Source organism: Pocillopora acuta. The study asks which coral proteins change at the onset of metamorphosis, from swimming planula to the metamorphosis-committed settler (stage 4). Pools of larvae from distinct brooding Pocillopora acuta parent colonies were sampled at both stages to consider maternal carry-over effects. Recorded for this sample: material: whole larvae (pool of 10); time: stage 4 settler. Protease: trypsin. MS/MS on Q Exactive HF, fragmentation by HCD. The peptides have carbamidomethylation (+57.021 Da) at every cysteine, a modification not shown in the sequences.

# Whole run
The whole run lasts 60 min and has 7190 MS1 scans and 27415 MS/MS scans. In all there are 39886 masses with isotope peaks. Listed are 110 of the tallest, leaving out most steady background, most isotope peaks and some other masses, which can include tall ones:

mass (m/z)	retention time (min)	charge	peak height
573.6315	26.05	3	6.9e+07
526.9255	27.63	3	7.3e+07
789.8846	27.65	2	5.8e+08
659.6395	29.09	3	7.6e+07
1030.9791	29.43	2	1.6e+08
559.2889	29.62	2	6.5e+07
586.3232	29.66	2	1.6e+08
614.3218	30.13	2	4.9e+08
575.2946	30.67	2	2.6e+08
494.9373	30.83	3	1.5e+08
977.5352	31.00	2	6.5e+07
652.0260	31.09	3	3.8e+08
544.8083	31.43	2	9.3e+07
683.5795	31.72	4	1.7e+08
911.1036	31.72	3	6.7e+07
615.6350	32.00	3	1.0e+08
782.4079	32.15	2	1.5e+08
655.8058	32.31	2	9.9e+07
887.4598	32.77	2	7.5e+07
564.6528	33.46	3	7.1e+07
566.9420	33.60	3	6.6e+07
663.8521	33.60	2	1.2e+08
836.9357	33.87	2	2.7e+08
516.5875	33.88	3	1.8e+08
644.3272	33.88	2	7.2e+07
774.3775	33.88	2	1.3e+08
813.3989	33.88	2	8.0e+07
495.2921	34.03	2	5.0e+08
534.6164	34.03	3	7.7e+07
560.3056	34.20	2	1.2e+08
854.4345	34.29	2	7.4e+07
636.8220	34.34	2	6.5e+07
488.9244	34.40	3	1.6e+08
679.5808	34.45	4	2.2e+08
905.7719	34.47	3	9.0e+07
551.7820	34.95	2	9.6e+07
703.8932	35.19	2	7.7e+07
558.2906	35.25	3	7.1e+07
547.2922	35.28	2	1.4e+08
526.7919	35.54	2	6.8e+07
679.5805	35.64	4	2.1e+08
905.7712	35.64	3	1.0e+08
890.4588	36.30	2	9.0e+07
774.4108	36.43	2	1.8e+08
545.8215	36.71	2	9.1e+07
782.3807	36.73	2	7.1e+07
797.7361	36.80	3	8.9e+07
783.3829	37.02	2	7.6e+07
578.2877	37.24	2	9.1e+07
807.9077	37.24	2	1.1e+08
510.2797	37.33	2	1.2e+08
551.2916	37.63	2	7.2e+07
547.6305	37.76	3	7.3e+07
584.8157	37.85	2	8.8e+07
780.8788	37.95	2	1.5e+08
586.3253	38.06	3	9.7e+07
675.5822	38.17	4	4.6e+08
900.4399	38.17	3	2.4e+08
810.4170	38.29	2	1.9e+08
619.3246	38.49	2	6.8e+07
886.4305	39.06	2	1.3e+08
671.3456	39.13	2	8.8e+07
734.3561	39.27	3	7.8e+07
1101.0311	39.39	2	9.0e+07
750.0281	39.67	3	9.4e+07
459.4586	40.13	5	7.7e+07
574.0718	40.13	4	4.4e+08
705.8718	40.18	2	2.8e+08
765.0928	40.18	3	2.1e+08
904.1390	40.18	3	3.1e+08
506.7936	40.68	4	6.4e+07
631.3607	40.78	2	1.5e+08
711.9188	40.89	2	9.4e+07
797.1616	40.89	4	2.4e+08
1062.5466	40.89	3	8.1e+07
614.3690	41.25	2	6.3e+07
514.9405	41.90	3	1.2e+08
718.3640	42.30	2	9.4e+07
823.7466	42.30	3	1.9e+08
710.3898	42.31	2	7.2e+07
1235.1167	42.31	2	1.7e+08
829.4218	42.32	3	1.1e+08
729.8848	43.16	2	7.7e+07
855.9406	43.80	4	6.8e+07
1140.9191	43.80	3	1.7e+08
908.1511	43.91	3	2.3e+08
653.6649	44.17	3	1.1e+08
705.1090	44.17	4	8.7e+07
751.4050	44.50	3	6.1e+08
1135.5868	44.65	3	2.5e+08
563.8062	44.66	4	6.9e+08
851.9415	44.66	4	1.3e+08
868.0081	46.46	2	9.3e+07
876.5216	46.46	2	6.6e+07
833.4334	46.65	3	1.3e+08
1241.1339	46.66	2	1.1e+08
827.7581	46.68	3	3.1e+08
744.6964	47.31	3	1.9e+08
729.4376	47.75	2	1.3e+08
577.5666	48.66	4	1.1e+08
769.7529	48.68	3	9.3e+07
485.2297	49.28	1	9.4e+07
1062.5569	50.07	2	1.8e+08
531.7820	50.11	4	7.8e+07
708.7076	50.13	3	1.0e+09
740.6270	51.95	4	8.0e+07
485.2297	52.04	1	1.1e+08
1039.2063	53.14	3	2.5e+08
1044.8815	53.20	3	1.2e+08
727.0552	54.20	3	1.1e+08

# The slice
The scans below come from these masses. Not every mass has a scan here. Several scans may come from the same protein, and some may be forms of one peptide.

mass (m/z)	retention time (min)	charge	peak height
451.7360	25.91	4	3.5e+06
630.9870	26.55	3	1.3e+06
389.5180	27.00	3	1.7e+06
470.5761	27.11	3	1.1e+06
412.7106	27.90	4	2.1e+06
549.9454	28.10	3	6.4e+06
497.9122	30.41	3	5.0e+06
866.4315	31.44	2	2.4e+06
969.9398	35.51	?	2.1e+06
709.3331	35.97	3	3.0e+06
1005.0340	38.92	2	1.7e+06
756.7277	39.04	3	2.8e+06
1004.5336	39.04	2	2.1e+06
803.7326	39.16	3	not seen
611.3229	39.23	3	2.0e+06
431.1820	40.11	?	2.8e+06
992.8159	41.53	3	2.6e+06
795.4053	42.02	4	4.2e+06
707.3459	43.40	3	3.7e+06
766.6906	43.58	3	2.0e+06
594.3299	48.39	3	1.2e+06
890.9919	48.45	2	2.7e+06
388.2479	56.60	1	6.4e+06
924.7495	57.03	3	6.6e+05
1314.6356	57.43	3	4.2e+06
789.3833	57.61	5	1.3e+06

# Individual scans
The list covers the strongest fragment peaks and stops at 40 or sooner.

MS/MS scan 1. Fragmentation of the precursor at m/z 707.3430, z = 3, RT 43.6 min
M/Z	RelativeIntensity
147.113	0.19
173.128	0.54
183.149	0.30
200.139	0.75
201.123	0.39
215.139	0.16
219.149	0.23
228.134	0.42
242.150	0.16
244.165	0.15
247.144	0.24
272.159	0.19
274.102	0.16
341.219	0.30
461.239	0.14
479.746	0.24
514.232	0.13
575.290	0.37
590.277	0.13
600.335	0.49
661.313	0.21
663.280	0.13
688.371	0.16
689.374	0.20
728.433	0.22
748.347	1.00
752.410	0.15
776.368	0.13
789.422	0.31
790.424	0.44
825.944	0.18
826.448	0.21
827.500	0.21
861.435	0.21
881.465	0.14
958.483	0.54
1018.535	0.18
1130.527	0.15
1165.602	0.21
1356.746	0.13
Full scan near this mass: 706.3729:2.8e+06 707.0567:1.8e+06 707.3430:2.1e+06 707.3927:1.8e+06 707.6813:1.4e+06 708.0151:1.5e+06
Identified fragments: 748.347 is y7, 173.128 is a2, 958.483 is y9, 201.123 is b2, 479.746 is y9++, 861.435 is y8, 661.313 is y6, 272.159 is b3, 147.113 is y1, 274.102 is internal TGD, 215.139 is internal LT, 244.165 is a3, 1130.527 is y11, 461.239 is y4, 663.280 is b6, 776.368 is b7, 514.232 is b5-H2O, 590.277 is y5
Call: SLAMEMILTGDPISAEDAQK
Probability: 99%
Source protein: enoyl-CoA hydratase (PMEA_00026268, A0AAU9VYX3, Pocillopora meandrina)

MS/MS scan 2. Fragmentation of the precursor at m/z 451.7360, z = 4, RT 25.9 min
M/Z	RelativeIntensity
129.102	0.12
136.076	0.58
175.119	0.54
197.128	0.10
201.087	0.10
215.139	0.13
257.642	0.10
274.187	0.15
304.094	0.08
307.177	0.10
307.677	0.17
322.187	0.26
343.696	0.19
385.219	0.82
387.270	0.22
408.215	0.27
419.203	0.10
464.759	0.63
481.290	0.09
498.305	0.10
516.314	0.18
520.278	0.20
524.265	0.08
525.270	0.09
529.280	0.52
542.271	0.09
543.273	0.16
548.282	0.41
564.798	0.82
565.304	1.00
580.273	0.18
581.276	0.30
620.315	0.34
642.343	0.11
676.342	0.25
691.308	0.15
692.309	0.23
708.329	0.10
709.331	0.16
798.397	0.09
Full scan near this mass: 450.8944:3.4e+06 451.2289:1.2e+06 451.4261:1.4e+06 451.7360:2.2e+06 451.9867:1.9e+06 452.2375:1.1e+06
Identified fragments: 565.304 is y9++ M+1, 564.798 is y9++, 385.219 is b3, 464.759 is y7++, 136.076 is imm Y, 175.119 is y1, 529.280 is y8++, 548.282 is b4, 620.315 is y10-NH3++, 408.215 is y6++, 676.342 is b5, 520.278 is y8-H2O++, 343.696 is y5++, 201.087 is internal AE, 798.397 is y6-NH3
Call: RLDYQAEIEAFHRR
Probability: 99%
Source protein: ATP synthase subunit b (pdam_00018638, A0A3M6UD64, Pocillopora damicornis)

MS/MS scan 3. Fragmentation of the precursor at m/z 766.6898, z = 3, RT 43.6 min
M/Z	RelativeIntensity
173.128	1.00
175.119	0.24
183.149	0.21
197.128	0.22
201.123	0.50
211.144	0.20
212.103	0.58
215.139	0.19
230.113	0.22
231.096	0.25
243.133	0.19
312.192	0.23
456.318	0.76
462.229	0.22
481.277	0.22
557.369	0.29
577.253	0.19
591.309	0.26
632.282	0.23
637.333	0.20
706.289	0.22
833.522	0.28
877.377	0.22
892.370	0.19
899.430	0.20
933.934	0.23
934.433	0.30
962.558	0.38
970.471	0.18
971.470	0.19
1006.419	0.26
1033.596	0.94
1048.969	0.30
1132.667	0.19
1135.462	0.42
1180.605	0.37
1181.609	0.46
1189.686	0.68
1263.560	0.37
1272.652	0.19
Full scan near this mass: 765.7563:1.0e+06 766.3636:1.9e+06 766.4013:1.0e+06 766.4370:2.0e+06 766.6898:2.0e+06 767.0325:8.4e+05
Identified fragments: 173.128 is a2, 201.123 is b2, 1135.462 is y9, 1263.560 is y10, 1048.969 is y17++, 934.433 is y15++ M+1, 1006.419 is y8, 175.119 is y1, 933.934 is y15++, 632.282 is y10++, 877.377 is y14++, 462.229 is y4, 706.289 is y6, 577.253 is y5, 892.370 is y7
Call: SLTELEDFVKENWEDTEGR as its M+1 isotope
Probability: 99%
Source protein: Eukaryotic translation initiation factor 3 subunit C (PMEA_00004009, A0AAU9WE55, Pocillopora meandrina)

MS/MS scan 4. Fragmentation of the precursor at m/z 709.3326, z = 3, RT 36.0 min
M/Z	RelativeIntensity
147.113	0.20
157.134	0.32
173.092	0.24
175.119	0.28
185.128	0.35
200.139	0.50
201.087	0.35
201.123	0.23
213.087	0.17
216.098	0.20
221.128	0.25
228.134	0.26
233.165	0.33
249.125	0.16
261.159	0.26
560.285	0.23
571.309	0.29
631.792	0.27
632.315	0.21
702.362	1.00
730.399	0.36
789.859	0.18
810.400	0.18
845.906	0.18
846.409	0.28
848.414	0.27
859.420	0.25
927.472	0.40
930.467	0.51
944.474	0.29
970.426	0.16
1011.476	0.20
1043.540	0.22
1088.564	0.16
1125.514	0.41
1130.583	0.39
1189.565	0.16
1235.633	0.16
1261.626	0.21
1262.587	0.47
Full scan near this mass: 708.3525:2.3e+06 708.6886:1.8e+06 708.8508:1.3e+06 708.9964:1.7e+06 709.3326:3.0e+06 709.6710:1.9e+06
Identified fragments: 930.467 is y8, 1130.583 is y10, 201.087 is b2, 173.092 is a2, 560.285 is y4, 1043.540 is y9, 1261.626 is y11, 147.113 is y1
Call: EAVNTGYEMSLAEGLHFEK as its M+1 isotope
Probability: 70%
Other possibilities: EAVN[Deamidated]TGYEMSLAEGLHFEK (prob. 30%)
A deamidated peptide is hard to tell from a heavier isotope of the unmodified one.
Source protein: enoyl-CoA hydratase (PMEA_00026268, A0AAU9VYX3, Pocillopora meandrina)

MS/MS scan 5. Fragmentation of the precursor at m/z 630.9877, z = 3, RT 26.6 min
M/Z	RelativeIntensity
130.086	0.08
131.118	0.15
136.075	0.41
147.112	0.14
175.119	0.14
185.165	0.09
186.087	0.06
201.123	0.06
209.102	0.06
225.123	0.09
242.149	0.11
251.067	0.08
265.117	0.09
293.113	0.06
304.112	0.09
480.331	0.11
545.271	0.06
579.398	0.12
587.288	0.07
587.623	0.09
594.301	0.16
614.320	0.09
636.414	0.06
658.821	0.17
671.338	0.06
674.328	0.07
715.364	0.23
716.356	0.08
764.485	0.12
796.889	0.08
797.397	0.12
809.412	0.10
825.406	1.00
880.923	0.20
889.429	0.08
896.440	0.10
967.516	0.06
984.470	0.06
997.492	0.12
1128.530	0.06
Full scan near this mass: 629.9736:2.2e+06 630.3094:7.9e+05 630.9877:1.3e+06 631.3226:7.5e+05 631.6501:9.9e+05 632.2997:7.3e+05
Identified fragments: 825.406 is y14++, 136.075 is imm Y, 715.364 is y12++, 880.923 is y15-NH3++, 658.821 is y11++, 594.301 is y10++, 175.119 is y1, 797.397 is y13++ M+1, 242.149 is b2, 225.123 is b2-NH3, 889.429 is y15++, 796.889 is y13++, 674.328 is y5, 186.087 is internal QG
Call: LQGYLEVNGSRPEICR
Probability: 99%
Source protein: Eukaryotic translation initiation factor 3 subunit C (PMEA_00004009, A0AAU9WE55, Pocillopora meandrina)

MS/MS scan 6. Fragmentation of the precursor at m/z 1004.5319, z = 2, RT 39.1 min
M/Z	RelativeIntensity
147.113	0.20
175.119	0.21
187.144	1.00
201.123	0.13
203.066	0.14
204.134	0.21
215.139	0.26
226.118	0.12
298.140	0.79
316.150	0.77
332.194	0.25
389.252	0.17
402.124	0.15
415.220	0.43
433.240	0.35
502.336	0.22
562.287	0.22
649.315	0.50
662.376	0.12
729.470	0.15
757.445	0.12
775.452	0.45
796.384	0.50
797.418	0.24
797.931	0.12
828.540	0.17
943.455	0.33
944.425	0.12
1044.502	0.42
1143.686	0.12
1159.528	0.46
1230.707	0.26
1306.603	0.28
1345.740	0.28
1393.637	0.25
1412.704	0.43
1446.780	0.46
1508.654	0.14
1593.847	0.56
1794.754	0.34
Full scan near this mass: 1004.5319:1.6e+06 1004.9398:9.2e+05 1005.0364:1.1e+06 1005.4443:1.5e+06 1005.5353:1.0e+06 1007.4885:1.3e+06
Identified fragments: 298.140 is b3-H2O, 316.150 is b3, 1593.847 is y14, 1446.780 is y13, 415.220 is b4, 1345.740 is y12, 1230.707 is y11, 1393.637 is b13, 562.287 is b5, 502.336 is y4, 147.113 is y1, 828.540 is y7, 389.252 is y3, 729.470 is y6, 203.066 is b2, 201.123 is internal SL, 1143.686 is y10
Call: DSLVFTDSSLDVNILNKK
Probability: 99%
Source protein: Glucosidase II subunit alpha (pdam_00017684, A0A3M6TBU7, Pocillopora damicornis)

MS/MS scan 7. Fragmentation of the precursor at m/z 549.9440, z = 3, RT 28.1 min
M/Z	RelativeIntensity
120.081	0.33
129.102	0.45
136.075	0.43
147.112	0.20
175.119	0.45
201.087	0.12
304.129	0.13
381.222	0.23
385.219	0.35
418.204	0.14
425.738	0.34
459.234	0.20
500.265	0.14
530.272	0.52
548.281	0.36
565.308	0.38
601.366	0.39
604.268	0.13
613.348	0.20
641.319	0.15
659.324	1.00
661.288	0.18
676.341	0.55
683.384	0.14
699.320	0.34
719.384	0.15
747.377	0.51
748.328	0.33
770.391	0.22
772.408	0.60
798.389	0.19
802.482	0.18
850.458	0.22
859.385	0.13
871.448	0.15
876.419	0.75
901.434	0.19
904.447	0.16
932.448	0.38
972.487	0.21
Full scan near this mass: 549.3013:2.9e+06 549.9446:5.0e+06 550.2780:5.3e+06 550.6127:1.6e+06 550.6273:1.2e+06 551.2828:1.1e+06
Relative to scan 2, the neutral mass is about 156.10 Da lighter. Recurring here: scan 2's b3, b4, b5 and y1.
Identified fragments: 659.324 is y5, 876.419 is b7, 772.408 is y6, 676.341 is b5, 530.272 is b4-H2O, 747.377 is b6, 175.119 is y1, 136.075 is imm Y, 548.281 is b4, 385.219 is b3, 120.081 is imm F, 972.487 is y8, 719.384 is a6, 641.319 is y5-H2O, 859.385 is b7-NH3, 201.087 is internal AE
Call: RLDYQAEIEAFHR
Probability: 99%
Source protein: ATP synthase subunit b (pdam_00018638, A0A3M6UD64, Pocillopora damicornis)
Probably co-isolated: KLLFVGSGVSGGEDGAR (3+, m/z 550.29): 418.204 is y4, 604.268 is y6, 661.288 is y7, 802.482 is b8

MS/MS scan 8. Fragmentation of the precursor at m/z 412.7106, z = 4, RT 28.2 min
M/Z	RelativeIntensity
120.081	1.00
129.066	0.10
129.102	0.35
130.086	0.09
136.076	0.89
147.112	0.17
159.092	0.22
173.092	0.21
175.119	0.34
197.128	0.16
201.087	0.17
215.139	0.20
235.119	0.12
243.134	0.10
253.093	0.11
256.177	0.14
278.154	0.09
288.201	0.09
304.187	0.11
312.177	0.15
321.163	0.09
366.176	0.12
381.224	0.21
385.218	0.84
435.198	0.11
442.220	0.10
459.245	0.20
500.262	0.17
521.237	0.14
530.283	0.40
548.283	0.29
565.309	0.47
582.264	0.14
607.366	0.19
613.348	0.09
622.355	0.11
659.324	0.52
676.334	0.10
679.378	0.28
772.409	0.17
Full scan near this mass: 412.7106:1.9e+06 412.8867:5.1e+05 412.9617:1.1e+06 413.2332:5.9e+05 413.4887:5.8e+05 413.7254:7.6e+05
The same neutral mass as scan 7, at another charge and at about the same time. The peaks in common include scan 7's b3, b4, b5, y1, y5 and y6.
Identified fragments: 120.081 is imm F, 136.076 is imm Y, 385.218 is b3, 659.324 is y5, 530.283 is y4, 175.119 is y1, 548.283 is b4, 173.092 is internal AE-CO, 459.245 is y3, 215.139 is internal EI-CO, 772.409 is y6, 201.087 is internal AE, 312.177 is y2, 442.220 is y3-NH3, 243.134 is internal EI, 676.334 is b5, 321.163 is y5-H2O++
Call: RLDYQAEIEAFHR
Probability: 99%
Source protein: ATP synthase subunit b (pdam_00018638, A0A3M6UD64, Pocillopora damicornis)

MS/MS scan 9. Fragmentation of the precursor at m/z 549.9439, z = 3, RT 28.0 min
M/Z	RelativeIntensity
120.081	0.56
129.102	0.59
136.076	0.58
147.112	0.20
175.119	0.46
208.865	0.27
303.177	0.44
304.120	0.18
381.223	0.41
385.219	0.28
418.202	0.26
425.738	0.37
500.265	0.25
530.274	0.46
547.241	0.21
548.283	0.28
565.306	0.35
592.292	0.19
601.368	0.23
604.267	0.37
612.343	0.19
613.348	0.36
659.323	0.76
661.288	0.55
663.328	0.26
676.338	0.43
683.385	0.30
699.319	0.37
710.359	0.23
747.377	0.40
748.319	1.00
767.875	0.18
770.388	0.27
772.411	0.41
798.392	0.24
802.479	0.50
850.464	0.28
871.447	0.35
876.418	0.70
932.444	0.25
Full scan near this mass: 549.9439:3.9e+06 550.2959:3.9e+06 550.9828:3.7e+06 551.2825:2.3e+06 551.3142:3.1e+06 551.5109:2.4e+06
The same precursor as scan 7 and at about the same time. Shared peaks include that scan's b3, b4, b5, b6, b7, y1, y5 and y6.
Identified fragments: 659.323 is y5, 876.418 is b7, 136.076 is imm Y, 120.081 is imm F, 175.119 is y1, 676.338 is b5, 772.411 is y6, 747.377 is b6, 548.283 is b4, 385.219 is b3
Call: RLDYQAEIEAFHR
Probability: 99%
Source protein: ATP synthase subunit b (pdam_00018638, A0A3M6UD64, Pocillopora damicornis)
Probably co-isolated: KLLFVGSGVSGGEDGAR (3+, m/z 550.29): 303.177 is y3, 418.202 is y4, 604.267 is y6, 661.288 is y7, 748.319 is y8, 802.479 is b8

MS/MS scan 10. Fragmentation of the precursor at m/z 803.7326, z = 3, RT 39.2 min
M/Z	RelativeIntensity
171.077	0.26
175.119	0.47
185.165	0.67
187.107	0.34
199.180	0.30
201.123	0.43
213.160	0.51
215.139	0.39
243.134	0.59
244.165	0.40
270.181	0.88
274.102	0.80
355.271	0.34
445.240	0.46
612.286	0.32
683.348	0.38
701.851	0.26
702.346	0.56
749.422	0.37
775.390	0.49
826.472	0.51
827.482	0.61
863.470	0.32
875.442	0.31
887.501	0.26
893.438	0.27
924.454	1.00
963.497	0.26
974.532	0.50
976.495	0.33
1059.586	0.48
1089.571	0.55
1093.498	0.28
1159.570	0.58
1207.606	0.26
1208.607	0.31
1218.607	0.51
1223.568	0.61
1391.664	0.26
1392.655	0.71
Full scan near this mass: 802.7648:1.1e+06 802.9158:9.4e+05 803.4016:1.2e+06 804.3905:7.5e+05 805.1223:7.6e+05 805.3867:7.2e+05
Identified fragments: 243.134 is b2, 1218.607 is b11, 175.119 is y1, 215.139 is a2, 875.442 is y7
Call: IEMLTSTIEEASQVEYLHSAR as its M+2 isotope
Probability: 45%
Source protein: ATP synthase subunit b (pdam_00018638, A0A3M6UD64, Pocillopora damicornis), if the peptide is right

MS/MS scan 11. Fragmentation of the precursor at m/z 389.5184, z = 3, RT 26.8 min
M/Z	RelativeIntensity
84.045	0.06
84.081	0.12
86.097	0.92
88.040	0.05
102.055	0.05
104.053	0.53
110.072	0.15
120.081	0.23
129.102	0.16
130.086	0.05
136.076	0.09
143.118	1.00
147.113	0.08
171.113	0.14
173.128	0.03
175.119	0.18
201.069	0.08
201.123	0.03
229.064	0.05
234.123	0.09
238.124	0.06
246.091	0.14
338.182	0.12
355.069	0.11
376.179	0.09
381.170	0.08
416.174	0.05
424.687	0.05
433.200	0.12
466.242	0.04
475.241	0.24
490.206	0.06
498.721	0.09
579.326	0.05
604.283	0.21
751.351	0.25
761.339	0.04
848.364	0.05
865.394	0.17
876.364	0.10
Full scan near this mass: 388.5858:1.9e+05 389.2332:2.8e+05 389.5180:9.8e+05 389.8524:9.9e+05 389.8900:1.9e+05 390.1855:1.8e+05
Identified fragments: 143.118 is a2, 86.097 is imm L/I, 104.053 is imm M, 751.351 is y5, 475.241 is y3, 120.081 is imm F, 604.283 is y4, 175.119 is y1, 865.394 is y6, 110.072 is imm H, 246.091 is internal MN, 171.113 is b2, 433.200 is y6++, 338.182 is y2, 498.721 is y7++, 376.179 is y5++, 136.076 is imm Y, 238.124 is y3++, 490.206 is y7-NH3++, 84.045 is imm E-H2O, 848.364 is y6-NH3, 424.687 is y6-NH3++, 102.055 is imm E
Call: GLMNFEHYR
Probability: 99%
Source protein: Glucosidase II subunit alpha (pdam_00017684, A0A3M6TBU7, Pocillopora damicornis)

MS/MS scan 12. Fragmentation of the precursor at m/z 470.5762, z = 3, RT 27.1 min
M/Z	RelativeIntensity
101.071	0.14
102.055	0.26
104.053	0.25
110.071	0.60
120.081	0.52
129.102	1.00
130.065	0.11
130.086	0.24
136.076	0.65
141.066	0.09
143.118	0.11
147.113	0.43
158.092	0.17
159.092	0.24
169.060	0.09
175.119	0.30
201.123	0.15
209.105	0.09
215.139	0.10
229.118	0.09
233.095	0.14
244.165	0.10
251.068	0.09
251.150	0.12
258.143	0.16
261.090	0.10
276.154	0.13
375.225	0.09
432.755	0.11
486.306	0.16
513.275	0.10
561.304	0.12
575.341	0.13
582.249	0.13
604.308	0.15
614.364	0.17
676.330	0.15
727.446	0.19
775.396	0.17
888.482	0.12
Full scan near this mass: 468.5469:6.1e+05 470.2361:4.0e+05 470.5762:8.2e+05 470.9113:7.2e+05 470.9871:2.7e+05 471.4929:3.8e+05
Identified fragments: 129.102 is y1-H2O, 110.071 is imm H, 147.113 is y1, 102.055 is imm E, 159.092 is imm W, 130.086 is y1-NH3, 158.092 is a2, 775.396 is y6, 258.143 is y2-H2O, 676.330 is y5, 604.308 is y10-NH3++, 101.071 is imm Q, 276.154 is y2, 888.482 is y7, 561.304 is y4, 513.275 is y8++, 169.060 is b2-NH3, 375.225 is y3
Call: NAQAHIVDWVEK
Probability: 99%
Source protein: ATP synthase subunit b (pdam_00018638, A0A3M6UD64, Pocillopora damicornis)

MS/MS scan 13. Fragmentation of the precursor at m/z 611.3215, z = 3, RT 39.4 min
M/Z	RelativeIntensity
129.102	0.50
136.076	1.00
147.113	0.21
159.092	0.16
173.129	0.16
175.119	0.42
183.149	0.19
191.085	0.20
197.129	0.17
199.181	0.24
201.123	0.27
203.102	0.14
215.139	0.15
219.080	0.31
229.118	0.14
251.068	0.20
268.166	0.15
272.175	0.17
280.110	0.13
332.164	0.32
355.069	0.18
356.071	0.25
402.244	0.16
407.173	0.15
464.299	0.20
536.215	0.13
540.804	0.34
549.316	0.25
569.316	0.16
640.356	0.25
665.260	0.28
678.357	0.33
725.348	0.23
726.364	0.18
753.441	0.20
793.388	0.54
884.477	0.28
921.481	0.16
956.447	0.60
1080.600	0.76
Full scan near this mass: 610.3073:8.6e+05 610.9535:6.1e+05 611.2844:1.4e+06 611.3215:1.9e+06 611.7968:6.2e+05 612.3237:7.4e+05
Identified fragments: 136.076 is imm Y, 1080.600 is y10, 175.119 is y1, 540.804 is y10++, 332.164 is b3, 219.080 is b2, 884.477 is y8, 640.356 is y6, 191.085 is a2, 753.441 is y7, 569.316 is y5, 268.166 is b3-CH4SO
Call: M[Oxidation]ALYGSIPVMIAHSVAR
Probability: 99%
Source protein: Glucosidase II subunit alpha (pdam_00017684, A0A3M6TBU7, Pocillopora damicornis)

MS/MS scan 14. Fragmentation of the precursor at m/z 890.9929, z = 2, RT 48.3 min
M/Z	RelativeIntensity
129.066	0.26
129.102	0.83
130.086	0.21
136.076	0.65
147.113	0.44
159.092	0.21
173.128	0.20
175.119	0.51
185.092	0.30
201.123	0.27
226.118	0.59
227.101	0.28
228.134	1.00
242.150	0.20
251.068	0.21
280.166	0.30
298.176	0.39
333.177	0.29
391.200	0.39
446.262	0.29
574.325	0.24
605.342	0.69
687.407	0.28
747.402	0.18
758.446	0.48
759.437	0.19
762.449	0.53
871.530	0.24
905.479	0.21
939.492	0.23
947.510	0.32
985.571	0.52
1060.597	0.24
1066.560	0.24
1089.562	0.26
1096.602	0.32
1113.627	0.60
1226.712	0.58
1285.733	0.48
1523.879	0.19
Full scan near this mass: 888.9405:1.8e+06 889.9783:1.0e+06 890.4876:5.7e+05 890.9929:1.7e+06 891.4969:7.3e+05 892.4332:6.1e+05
Identified fragments: 228.134 is internal NL, 129.102 is y1-H2O, 605.342 is y11-NH3++, 1113.627 is y10, 1226.712 is y11, 762.449 is y14++, 985.571 is y9, 758.446 is y7, 147.113 is y1, 298.176 is internal PSL, 1096.602 is y10-NH3, 185.092 is internal PS, 280.166 is internal PSL-H2O, 333.177 is y3, 446.262 is y4, 687.407 is y6, 227.101 is internal EP, 201.123 is internal SL, 129.066 is b2, 871.530 is y8, 574.325 is y5, 130.086 is y1-NH3, 242.150 is internal LQ, 173.128 is internal SL-CO, 1523.879 is y14
Call: GAEPSLLQNLALQLADK
Probability: 99%
Source protein: Eukaryotic translation initiation factor 3 subunit C (PMEA_00004009, A0AAU9WE55, Pocillopora meandrina)

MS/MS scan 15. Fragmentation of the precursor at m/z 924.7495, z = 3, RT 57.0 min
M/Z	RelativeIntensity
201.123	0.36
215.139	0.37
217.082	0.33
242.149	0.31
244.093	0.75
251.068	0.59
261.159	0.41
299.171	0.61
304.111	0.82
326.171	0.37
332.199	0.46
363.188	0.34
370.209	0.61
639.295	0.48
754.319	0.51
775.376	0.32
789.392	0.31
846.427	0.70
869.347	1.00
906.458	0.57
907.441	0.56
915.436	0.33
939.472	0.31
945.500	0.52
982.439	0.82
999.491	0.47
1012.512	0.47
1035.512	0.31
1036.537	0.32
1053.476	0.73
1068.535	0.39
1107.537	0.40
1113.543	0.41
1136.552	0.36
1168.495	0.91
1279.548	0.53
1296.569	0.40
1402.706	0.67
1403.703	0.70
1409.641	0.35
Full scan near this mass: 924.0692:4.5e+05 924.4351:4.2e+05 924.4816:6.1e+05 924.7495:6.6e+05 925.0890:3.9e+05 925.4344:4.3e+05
Identified fragments: 869.347 is y7, 1168.495 is y10, 982.439 is y8, 1053.476 is y9, 370.209 is b4, 299.171 is b3, 1279.548 is y11-NH3, 754.319 is y6, 639.295 is y5, 999.491 is b9, 1296.569 is y11, 1409.641 is y12, 363.188 is y3
Call: ALNALCDQLM[Oxidation]SELQDALDDFETDK as its M+1 isotope
Probability: 99%
Source protein: enoyl-CoA hydratase (PMEA_00026268, A0AAU9VYX3, Pocillopora meandrina)

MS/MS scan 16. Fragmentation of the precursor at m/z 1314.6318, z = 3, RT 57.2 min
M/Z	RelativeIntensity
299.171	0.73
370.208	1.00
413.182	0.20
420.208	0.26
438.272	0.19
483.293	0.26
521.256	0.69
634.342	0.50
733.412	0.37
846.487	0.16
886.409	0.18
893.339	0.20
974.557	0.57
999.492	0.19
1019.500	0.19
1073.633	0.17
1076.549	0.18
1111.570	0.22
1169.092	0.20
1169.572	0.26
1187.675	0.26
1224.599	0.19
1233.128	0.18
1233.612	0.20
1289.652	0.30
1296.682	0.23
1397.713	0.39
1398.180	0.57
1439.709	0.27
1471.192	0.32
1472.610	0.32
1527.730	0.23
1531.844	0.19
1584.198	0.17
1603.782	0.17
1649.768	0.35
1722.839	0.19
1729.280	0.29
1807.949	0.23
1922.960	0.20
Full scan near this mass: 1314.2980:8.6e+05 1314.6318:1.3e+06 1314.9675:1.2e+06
Identified fragments: 370.208 is b4, 299.171 is b3, 521.256 is y5, 974.557 is y10, 634.342 is y6, 733.412 is y7, 1471.192 is y27++, 1289.652 is y24++, 1729.280 is y31++, 420.208 is y4, 483.293 is b5, 1187.675 is y12, 1527.730 is y28++, 1807.949 is y17, 1111.570 is y21++, 1922.960 is y18, 1169.092 is y22++, 1224.599 is y23-NH3++, 1531.844 is y15, 1019.500 is y19++, 999.492 is b9, 1233.128 is y23++, 886.409 is b8, 1073.633 is y11, 846.487 is y8
Call: ALNALCDQLM[Oxidation]SELQDALDDFETDKNVGAIVITGSEK as its M+2 isotope
Probability: 90%
Other possibilities: ALNALCDQLM[Oxidation]SELQ[Deamidated]DALDDFETDKNVGAIVITGSEK as its M+1 isotope (prob. 5%)
A deamidated peptide is hard to tell from a heavier isotope of the unmodified one.
Source protein: enoyl-CoA hydratase (PMEA_00026268, A0AAU9VYX3, Pocillopora meandrina)

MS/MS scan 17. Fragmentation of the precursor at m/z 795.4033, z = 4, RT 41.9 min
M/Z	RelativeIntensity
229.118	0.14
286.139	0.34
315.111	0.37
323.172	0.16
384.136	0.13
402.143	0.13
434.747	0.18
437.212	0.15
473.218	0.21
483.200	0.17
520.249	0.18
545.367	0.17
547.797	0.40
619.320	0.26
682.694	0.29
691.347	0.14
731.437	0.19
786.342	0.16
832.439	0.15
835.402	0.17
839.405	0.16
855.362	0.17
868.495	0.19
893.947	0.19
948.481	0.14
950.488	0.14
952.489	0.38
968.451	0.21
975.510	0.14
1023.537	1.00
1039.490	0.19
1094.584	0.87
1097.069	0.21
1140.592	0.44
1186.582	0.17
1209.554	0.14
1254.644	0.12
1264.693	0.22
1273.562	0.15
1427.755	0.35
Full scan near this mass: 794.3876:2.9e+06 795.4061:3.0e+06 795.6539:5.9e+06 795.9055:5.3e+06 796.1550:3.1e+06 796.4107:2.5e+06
Identified fragments: 1023.537 is y19++, 1094.584 is y10, 1140.592 is y21++, 547.797 is y10++, 315.111 is b3, 1427.755 is y13, 286.139 is internal GLD, 682.694 is y19+++, 619.320 is internal PGVEHV, 1264.693 is y12, 968.451 is b10-H2O, 1097.069 is y20++, 731.437 is y7, 868.495 is y8, 520.249 is internal PGVEH, 434.747 is y8++, 483.200 is b5-H2O, 545.367 is y5, 786.342 is b8, 832.439 is y15++, 229.118 is internal LD, 402.143 is b4, 384.136 is b4-H2O, 1254.644 is y23++
Call: GPCSVGLDISFPGVEHVYGIPEHADTLALK
Probability: 90%
Source protein: Glucosidase II subunit alpha (pdam_00017684, A0A3M6TBU7, Pocillopora damicornis)

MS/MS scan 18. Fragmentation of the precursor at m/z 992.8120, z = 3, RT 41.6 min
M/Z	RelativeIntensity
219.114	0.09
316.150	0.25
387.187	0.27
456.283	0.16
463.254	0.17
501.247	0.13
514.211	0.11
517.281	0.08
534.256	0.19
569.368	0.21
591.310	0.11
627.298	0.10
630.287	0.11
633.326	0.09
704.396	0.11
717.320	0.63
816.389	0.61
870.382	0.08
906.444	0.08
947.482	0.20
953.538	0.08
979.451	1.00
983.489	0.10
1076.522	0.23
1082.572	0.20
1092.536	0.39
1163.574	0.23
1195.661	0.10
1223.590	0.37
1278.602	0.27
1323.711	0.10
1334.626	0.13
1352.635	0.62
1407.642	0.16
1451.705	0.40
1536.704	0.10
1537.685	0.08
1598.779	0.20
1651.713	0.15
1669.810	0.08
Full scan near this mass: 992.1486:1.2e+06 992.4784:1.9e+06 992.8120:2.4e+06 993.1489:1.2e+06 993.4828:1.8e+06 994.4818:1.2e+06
Identified fragments: none
Call: none found
Seems to contain ions of: SDIAFVEFENELQSGTAK (2+, m/z 992.99): 316.150 is b3, 387.187 is b4, 463.254 is y5, 534.256 is b5, 591.310 is y6, 633.326 is b6, 704.396 is y7, 947.482 is y9, 1076.522 is y10, 1223.590 is y11, 1352.635 is y12, 1451.705 is y13, 1598.779 is y14, 1669.810 is y15

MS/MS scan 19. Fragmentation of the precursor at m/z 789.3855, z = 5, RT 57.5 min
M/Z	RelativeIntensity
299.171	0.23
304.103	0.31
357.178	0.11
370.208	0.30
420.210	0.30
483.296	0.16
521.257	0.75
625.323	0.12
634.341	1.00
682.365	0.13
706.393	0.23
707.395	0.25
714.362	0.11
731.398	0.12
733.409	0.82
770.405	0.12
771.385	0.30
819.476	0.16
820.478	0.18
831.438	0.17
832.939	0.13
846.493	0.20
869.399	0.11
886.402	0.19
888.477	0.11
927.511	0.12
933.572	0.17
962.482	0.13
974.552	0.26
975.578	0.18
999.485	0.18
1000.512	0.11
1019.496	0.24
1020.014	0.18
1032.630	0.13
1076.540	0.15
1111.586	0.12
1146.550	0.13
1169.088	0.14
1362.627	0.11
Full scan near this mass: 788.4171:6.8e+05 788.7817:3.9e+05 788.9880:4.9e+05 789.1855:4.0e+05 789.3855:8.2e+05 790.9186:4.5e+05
Identified fragments: 634.341 is y6, 733.409 is y7, 521.257 is y5, 370.208 is b4, 420.210 is y4, 974.552 is y10, 707.395 is y14-NH3++, 1019.496 is y19++, 299.171 is b3, 846.493 is y8, 886.402 is b8, 999.485 is b9, 483.296 is b5, 1169.088 is y22++, 625.323 is b6-H2O, 357.178 is internal DQL
Call: ALNALCDQLM[Oxidation]SELQDALDDFETDKNVGAIVITGSEK as its M+3 isotope
Probability: 65%
Other possibilities: ALNALCDQLM[Oxidation]SELQDALDDFETDKN[Deamidated]VGAIVITGSEK as its M+2 isotope (prob. 25%)
A deamidated peptide is hard to tell from a heavier isotope of the unmodified one.
Source protein: enoyl-CoA hydratase (PMEA_00026268, A0AAU9VYX3, Pocillopora meandrina)

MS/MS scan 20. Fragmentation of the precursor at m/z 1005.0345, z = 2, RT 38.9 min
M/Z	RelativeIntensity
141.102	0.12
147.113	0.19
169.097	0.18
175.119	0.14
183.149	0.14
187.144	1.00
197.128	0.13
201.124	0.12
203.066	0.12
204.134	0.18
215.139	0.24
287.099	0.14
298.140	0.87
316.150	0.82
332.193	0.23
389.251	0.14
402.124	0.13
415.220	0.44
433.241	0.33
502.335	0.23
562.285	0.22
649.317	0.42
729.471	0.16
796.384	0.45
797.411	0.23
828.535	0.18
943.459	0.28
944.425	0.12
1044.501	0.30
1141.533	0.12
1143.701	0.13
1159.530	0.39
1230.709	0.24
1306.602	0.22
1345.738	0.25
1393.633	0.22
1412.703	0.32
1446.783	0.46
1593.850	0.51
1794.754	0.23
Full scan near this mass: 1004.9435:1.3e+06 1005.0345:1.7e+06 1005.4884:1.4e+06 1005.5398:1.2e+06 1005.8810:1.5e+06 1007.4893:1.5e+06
Identified fragments: 298.140 is b3-H2O, 316.150 is b3, 1593.850 is y14, 1446.783 is y13, 415.220 is b4, 1345.738 is y12, 1230.709 is y11, 502.335 is y4, 562.285 is b5, 147.113 is y1, 828.535 is y7, 729.471 is y6, 389.251 is y3, 201.124 is internal SL, 203.066 is b2
Call: DSLVFTDSSLDVNILNKK as its M+1 isotope
Probability: 99%
Source protein: Glucosidase II subunit alpha (pdam_00017684, A0A3M6TBU7, Pocillopora damicornis)

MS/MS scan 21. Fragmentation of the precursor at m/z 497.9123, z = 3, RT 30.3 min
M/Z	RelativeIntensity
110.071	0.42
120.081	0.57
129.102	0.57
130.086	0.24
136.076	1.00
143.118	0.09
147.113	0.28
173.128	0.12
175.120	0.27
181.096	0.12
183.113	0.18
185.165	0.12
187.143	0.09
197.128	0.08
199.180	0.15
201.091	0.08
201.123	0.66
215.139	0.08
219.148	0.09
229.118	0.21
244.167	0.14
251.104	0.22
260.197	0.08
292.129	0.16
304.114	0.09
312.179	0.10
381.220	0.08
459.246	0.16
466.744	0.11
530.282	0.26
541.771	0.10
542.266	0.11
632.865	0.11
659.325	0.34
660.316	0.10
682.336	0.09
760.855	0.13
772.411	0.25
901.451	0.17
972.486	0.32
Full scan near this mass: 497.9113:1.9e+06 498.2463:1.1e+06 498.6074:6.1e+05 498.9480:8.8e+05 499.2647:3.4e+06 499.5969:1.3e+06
Relative to scan 9, this peptide measures about 156.09 Da lighter. The peaks in common include that scan's y1, y5 and y6. Shifted by that mass: scan 9's b3 to 229.118 (b2 here).
Identified fragments: 136.076 is imm Y, 201.123 is a2, 120.081 is imm F, 110.071 is imm H, 659.325 is y5, 972.486 is y8, 175.120 is y1, 530.282 is y4, 772.411 is y6, 229.118 is b2, 901.451 is y7, 292.129 is internal YQ, 459.246 is y3, 542.266 is y9-NH3++, 541.771 is y9-H2O++, 312.179 is y2
Call: LDYQAEIEAFHR
Probability: 99%
Source protein: ATP synthase subunit b (pdam_00018638, A0A3M6UD64, Pocillopora damicornis)

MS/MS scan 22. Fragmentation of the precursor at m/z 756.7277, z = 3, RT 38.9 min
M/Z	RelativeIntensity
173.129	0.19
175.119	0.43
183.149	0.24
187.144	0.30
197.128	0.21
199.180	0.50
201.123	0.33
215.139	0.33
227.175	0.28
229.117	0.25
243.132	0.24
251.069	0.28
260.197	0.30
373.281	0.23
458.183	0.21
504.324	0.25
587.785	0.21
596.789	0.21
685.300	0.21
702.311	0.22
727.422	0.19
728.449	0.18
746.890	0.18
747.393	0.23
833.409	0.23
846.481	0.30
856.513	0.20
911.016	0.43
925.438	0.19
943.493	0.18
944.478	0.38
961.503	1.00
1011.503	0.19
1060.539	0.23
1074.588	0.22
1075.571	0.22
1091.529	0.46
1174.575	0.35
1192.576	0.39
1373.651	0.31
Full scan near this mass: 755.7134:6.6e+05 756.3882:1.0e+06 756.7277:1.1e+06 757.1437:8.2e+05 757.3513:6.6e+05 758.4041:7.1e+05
Identified fragments: 175.119 is y1, 1060.539 is y9, 833.409 is y7
Call: GVLEN[Deamidated]ELPLEINIATDQDKR
Probability: 50%
Other possibilities: GVLENELPLEINIATDQDKR as its M+1 isotope (prob. 5%)
A deamidated peptide is hard to tell from a heavier isotope of the unmodified one.
Source protein: Histidine kinase/HSP90-like ATPase domain-containing protein (pdam_00005475, A0A3M6TAH3, Pocillopora damicornis), if the peptide is right

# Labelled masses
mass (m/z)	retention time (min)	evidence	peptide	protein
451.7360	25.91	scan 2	RLDYQAEIEAFHRR	ATP synthase subunit b (A0A3M6UD64)
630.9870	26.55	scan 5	LQGYLEVNGSRPEICR	Eukaryotic translation initiation factor 3 subunit C (A0AAU9WE55)
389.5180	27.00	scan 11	GLMNFEHYR	Glucosidase II subunit alpha (A0A3M6TBU7)
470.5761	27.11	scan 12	NAQAHIVDWVEK	ATP synthase subunit b (A0A3M6UD64)
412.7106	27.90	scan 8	RLDYQAEIEAFHR	ATP synthase subunit b (A0A3M6UD64)
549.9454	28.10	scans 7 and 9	RLDYQAEIEAFHR	ATP synthase subunit b (A0A3M6UD64)
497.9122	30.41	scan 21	LDYQAEIEAFHR	ATP synthase subunit b (A0A3M6UD64)
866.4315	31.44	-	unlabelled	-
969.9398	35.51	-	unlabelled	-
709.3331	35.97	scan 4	EAVNTGYEMSLAEGLHFEK as its M+1 isotope (uncertain)	enoyl-CoA hydratase (A0AAU9VYX3)
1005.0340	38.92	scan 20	DSLVFTDSSLDVNILNKK as its M+1 isotope	Glucosidase II subunit alpha (A0A3M6TBU7)
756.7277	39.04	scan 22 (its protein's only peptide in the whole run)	GVLEN[Deamidated]ELPLEINIATDQDKR (only a guess)	Histidine kinase/HSP90-like ATPase domain-containing protein (A0A3M6TAH3), if the peptide is right (rests on one peptide)
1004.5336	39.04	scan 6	DSLVFTDSSLDVNILNKK	Glucosidase II subunit alpha (A0A3M6TBU7)
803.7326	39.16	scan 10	IEMLTSTIEEASQVEYLHSAR as its M+2 isotope (only a guess)	ATP synthase subunit b (A0A3M6UD64), if the peptide is right
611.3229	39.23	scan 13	M[Oxidation]ALYGSIPVMIAHSVAR	Glucosidase II subunit alpha (A0A3M6TBU7)
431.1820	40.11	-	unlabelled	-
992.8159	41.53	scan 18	unlabelled	-
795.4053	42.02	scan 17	GPCSVGLDISFPGVEHVYGIPEHADTLALK	Glucosidase II subunit alpha (A0A3M6TBU7)
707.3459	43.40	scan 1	SLAMEMILTGDPISAEDAQK	enoyl-CoA hydratase (A0AAU9VYX3)
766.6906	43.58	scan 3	SLTELEDFVKENWEDTEGR as its M+1 isotope	Eukaryotic translation initiation factor 3 subunit C (A0AAU9WE55)
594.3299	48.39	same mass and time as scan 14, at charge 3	GAEPSLLQNLALQLADK	Eukaryotic translation initiation factor 3 subunit C (A0AAU9WE55)
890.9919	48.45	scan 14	GAEPSLLQNLALQLADK	Eukaryotic translation initiation factor 3 subunit C (A0AAU9WE55)
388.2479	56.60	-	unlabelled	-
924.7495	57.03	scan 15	ALNALCDQLM[Oxidation]SELQDALDDFETDK as its M+1 isotope	enoyl-CoA hydratase (A0AAU9VYX3)
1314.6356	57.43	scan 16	ALNALCDQLM[Oxidation]SELQDALDDFETDKNVGAIVITGSEK as its M+2 isotope	enoyl-CoA hydratase (A0AAU9VYX3)
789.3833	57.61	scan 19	ALNALCDQLM[Oxidation]SELQDALDDFETDKNVGAIVITGSEK as its M+3 isotope (uncertain)	enoyl-CoA hydratase (A0AAU9VYX3)

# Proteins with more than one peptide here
- Scans 1, 4, 15, 16 and 19: 4 peptides of enoyl-CoA hydratase (PMEA_00026268, A0AAU9VYX3, Pocillopora meandrina). These scans cover residues 62-97, 227-246 and 283-301 of its 331 residues.
- Scans 2, 7, 8, 9, 12 and 21: 4 peptides of ATP synthase subunit b (pdam_00018638, A0A3M6UD64, Pocillopora damicornis). These scans cover residues 187-212 of its 240 residues. Scan 10 may belong here too.
- Scans 3, 5 and 14: 3 peptides of Eukaryotic translation initiation factor 3 subunit C (PMEA_00004009, A0AAU9WE55, Pocillopora meandrina). These scans cover residues 110-128, 481-496 and 845-861 of its 940 residues.
- Scans 6, 11, 13, 17 and 20: 4 peptides of Glucosidase II subunit alpha (pdam_00017684, A0A3M6TBU7, Pocillopora damicornis). These scans cover residues 101-118, 208-216, 287-316 and 340-356 of its 961 residues.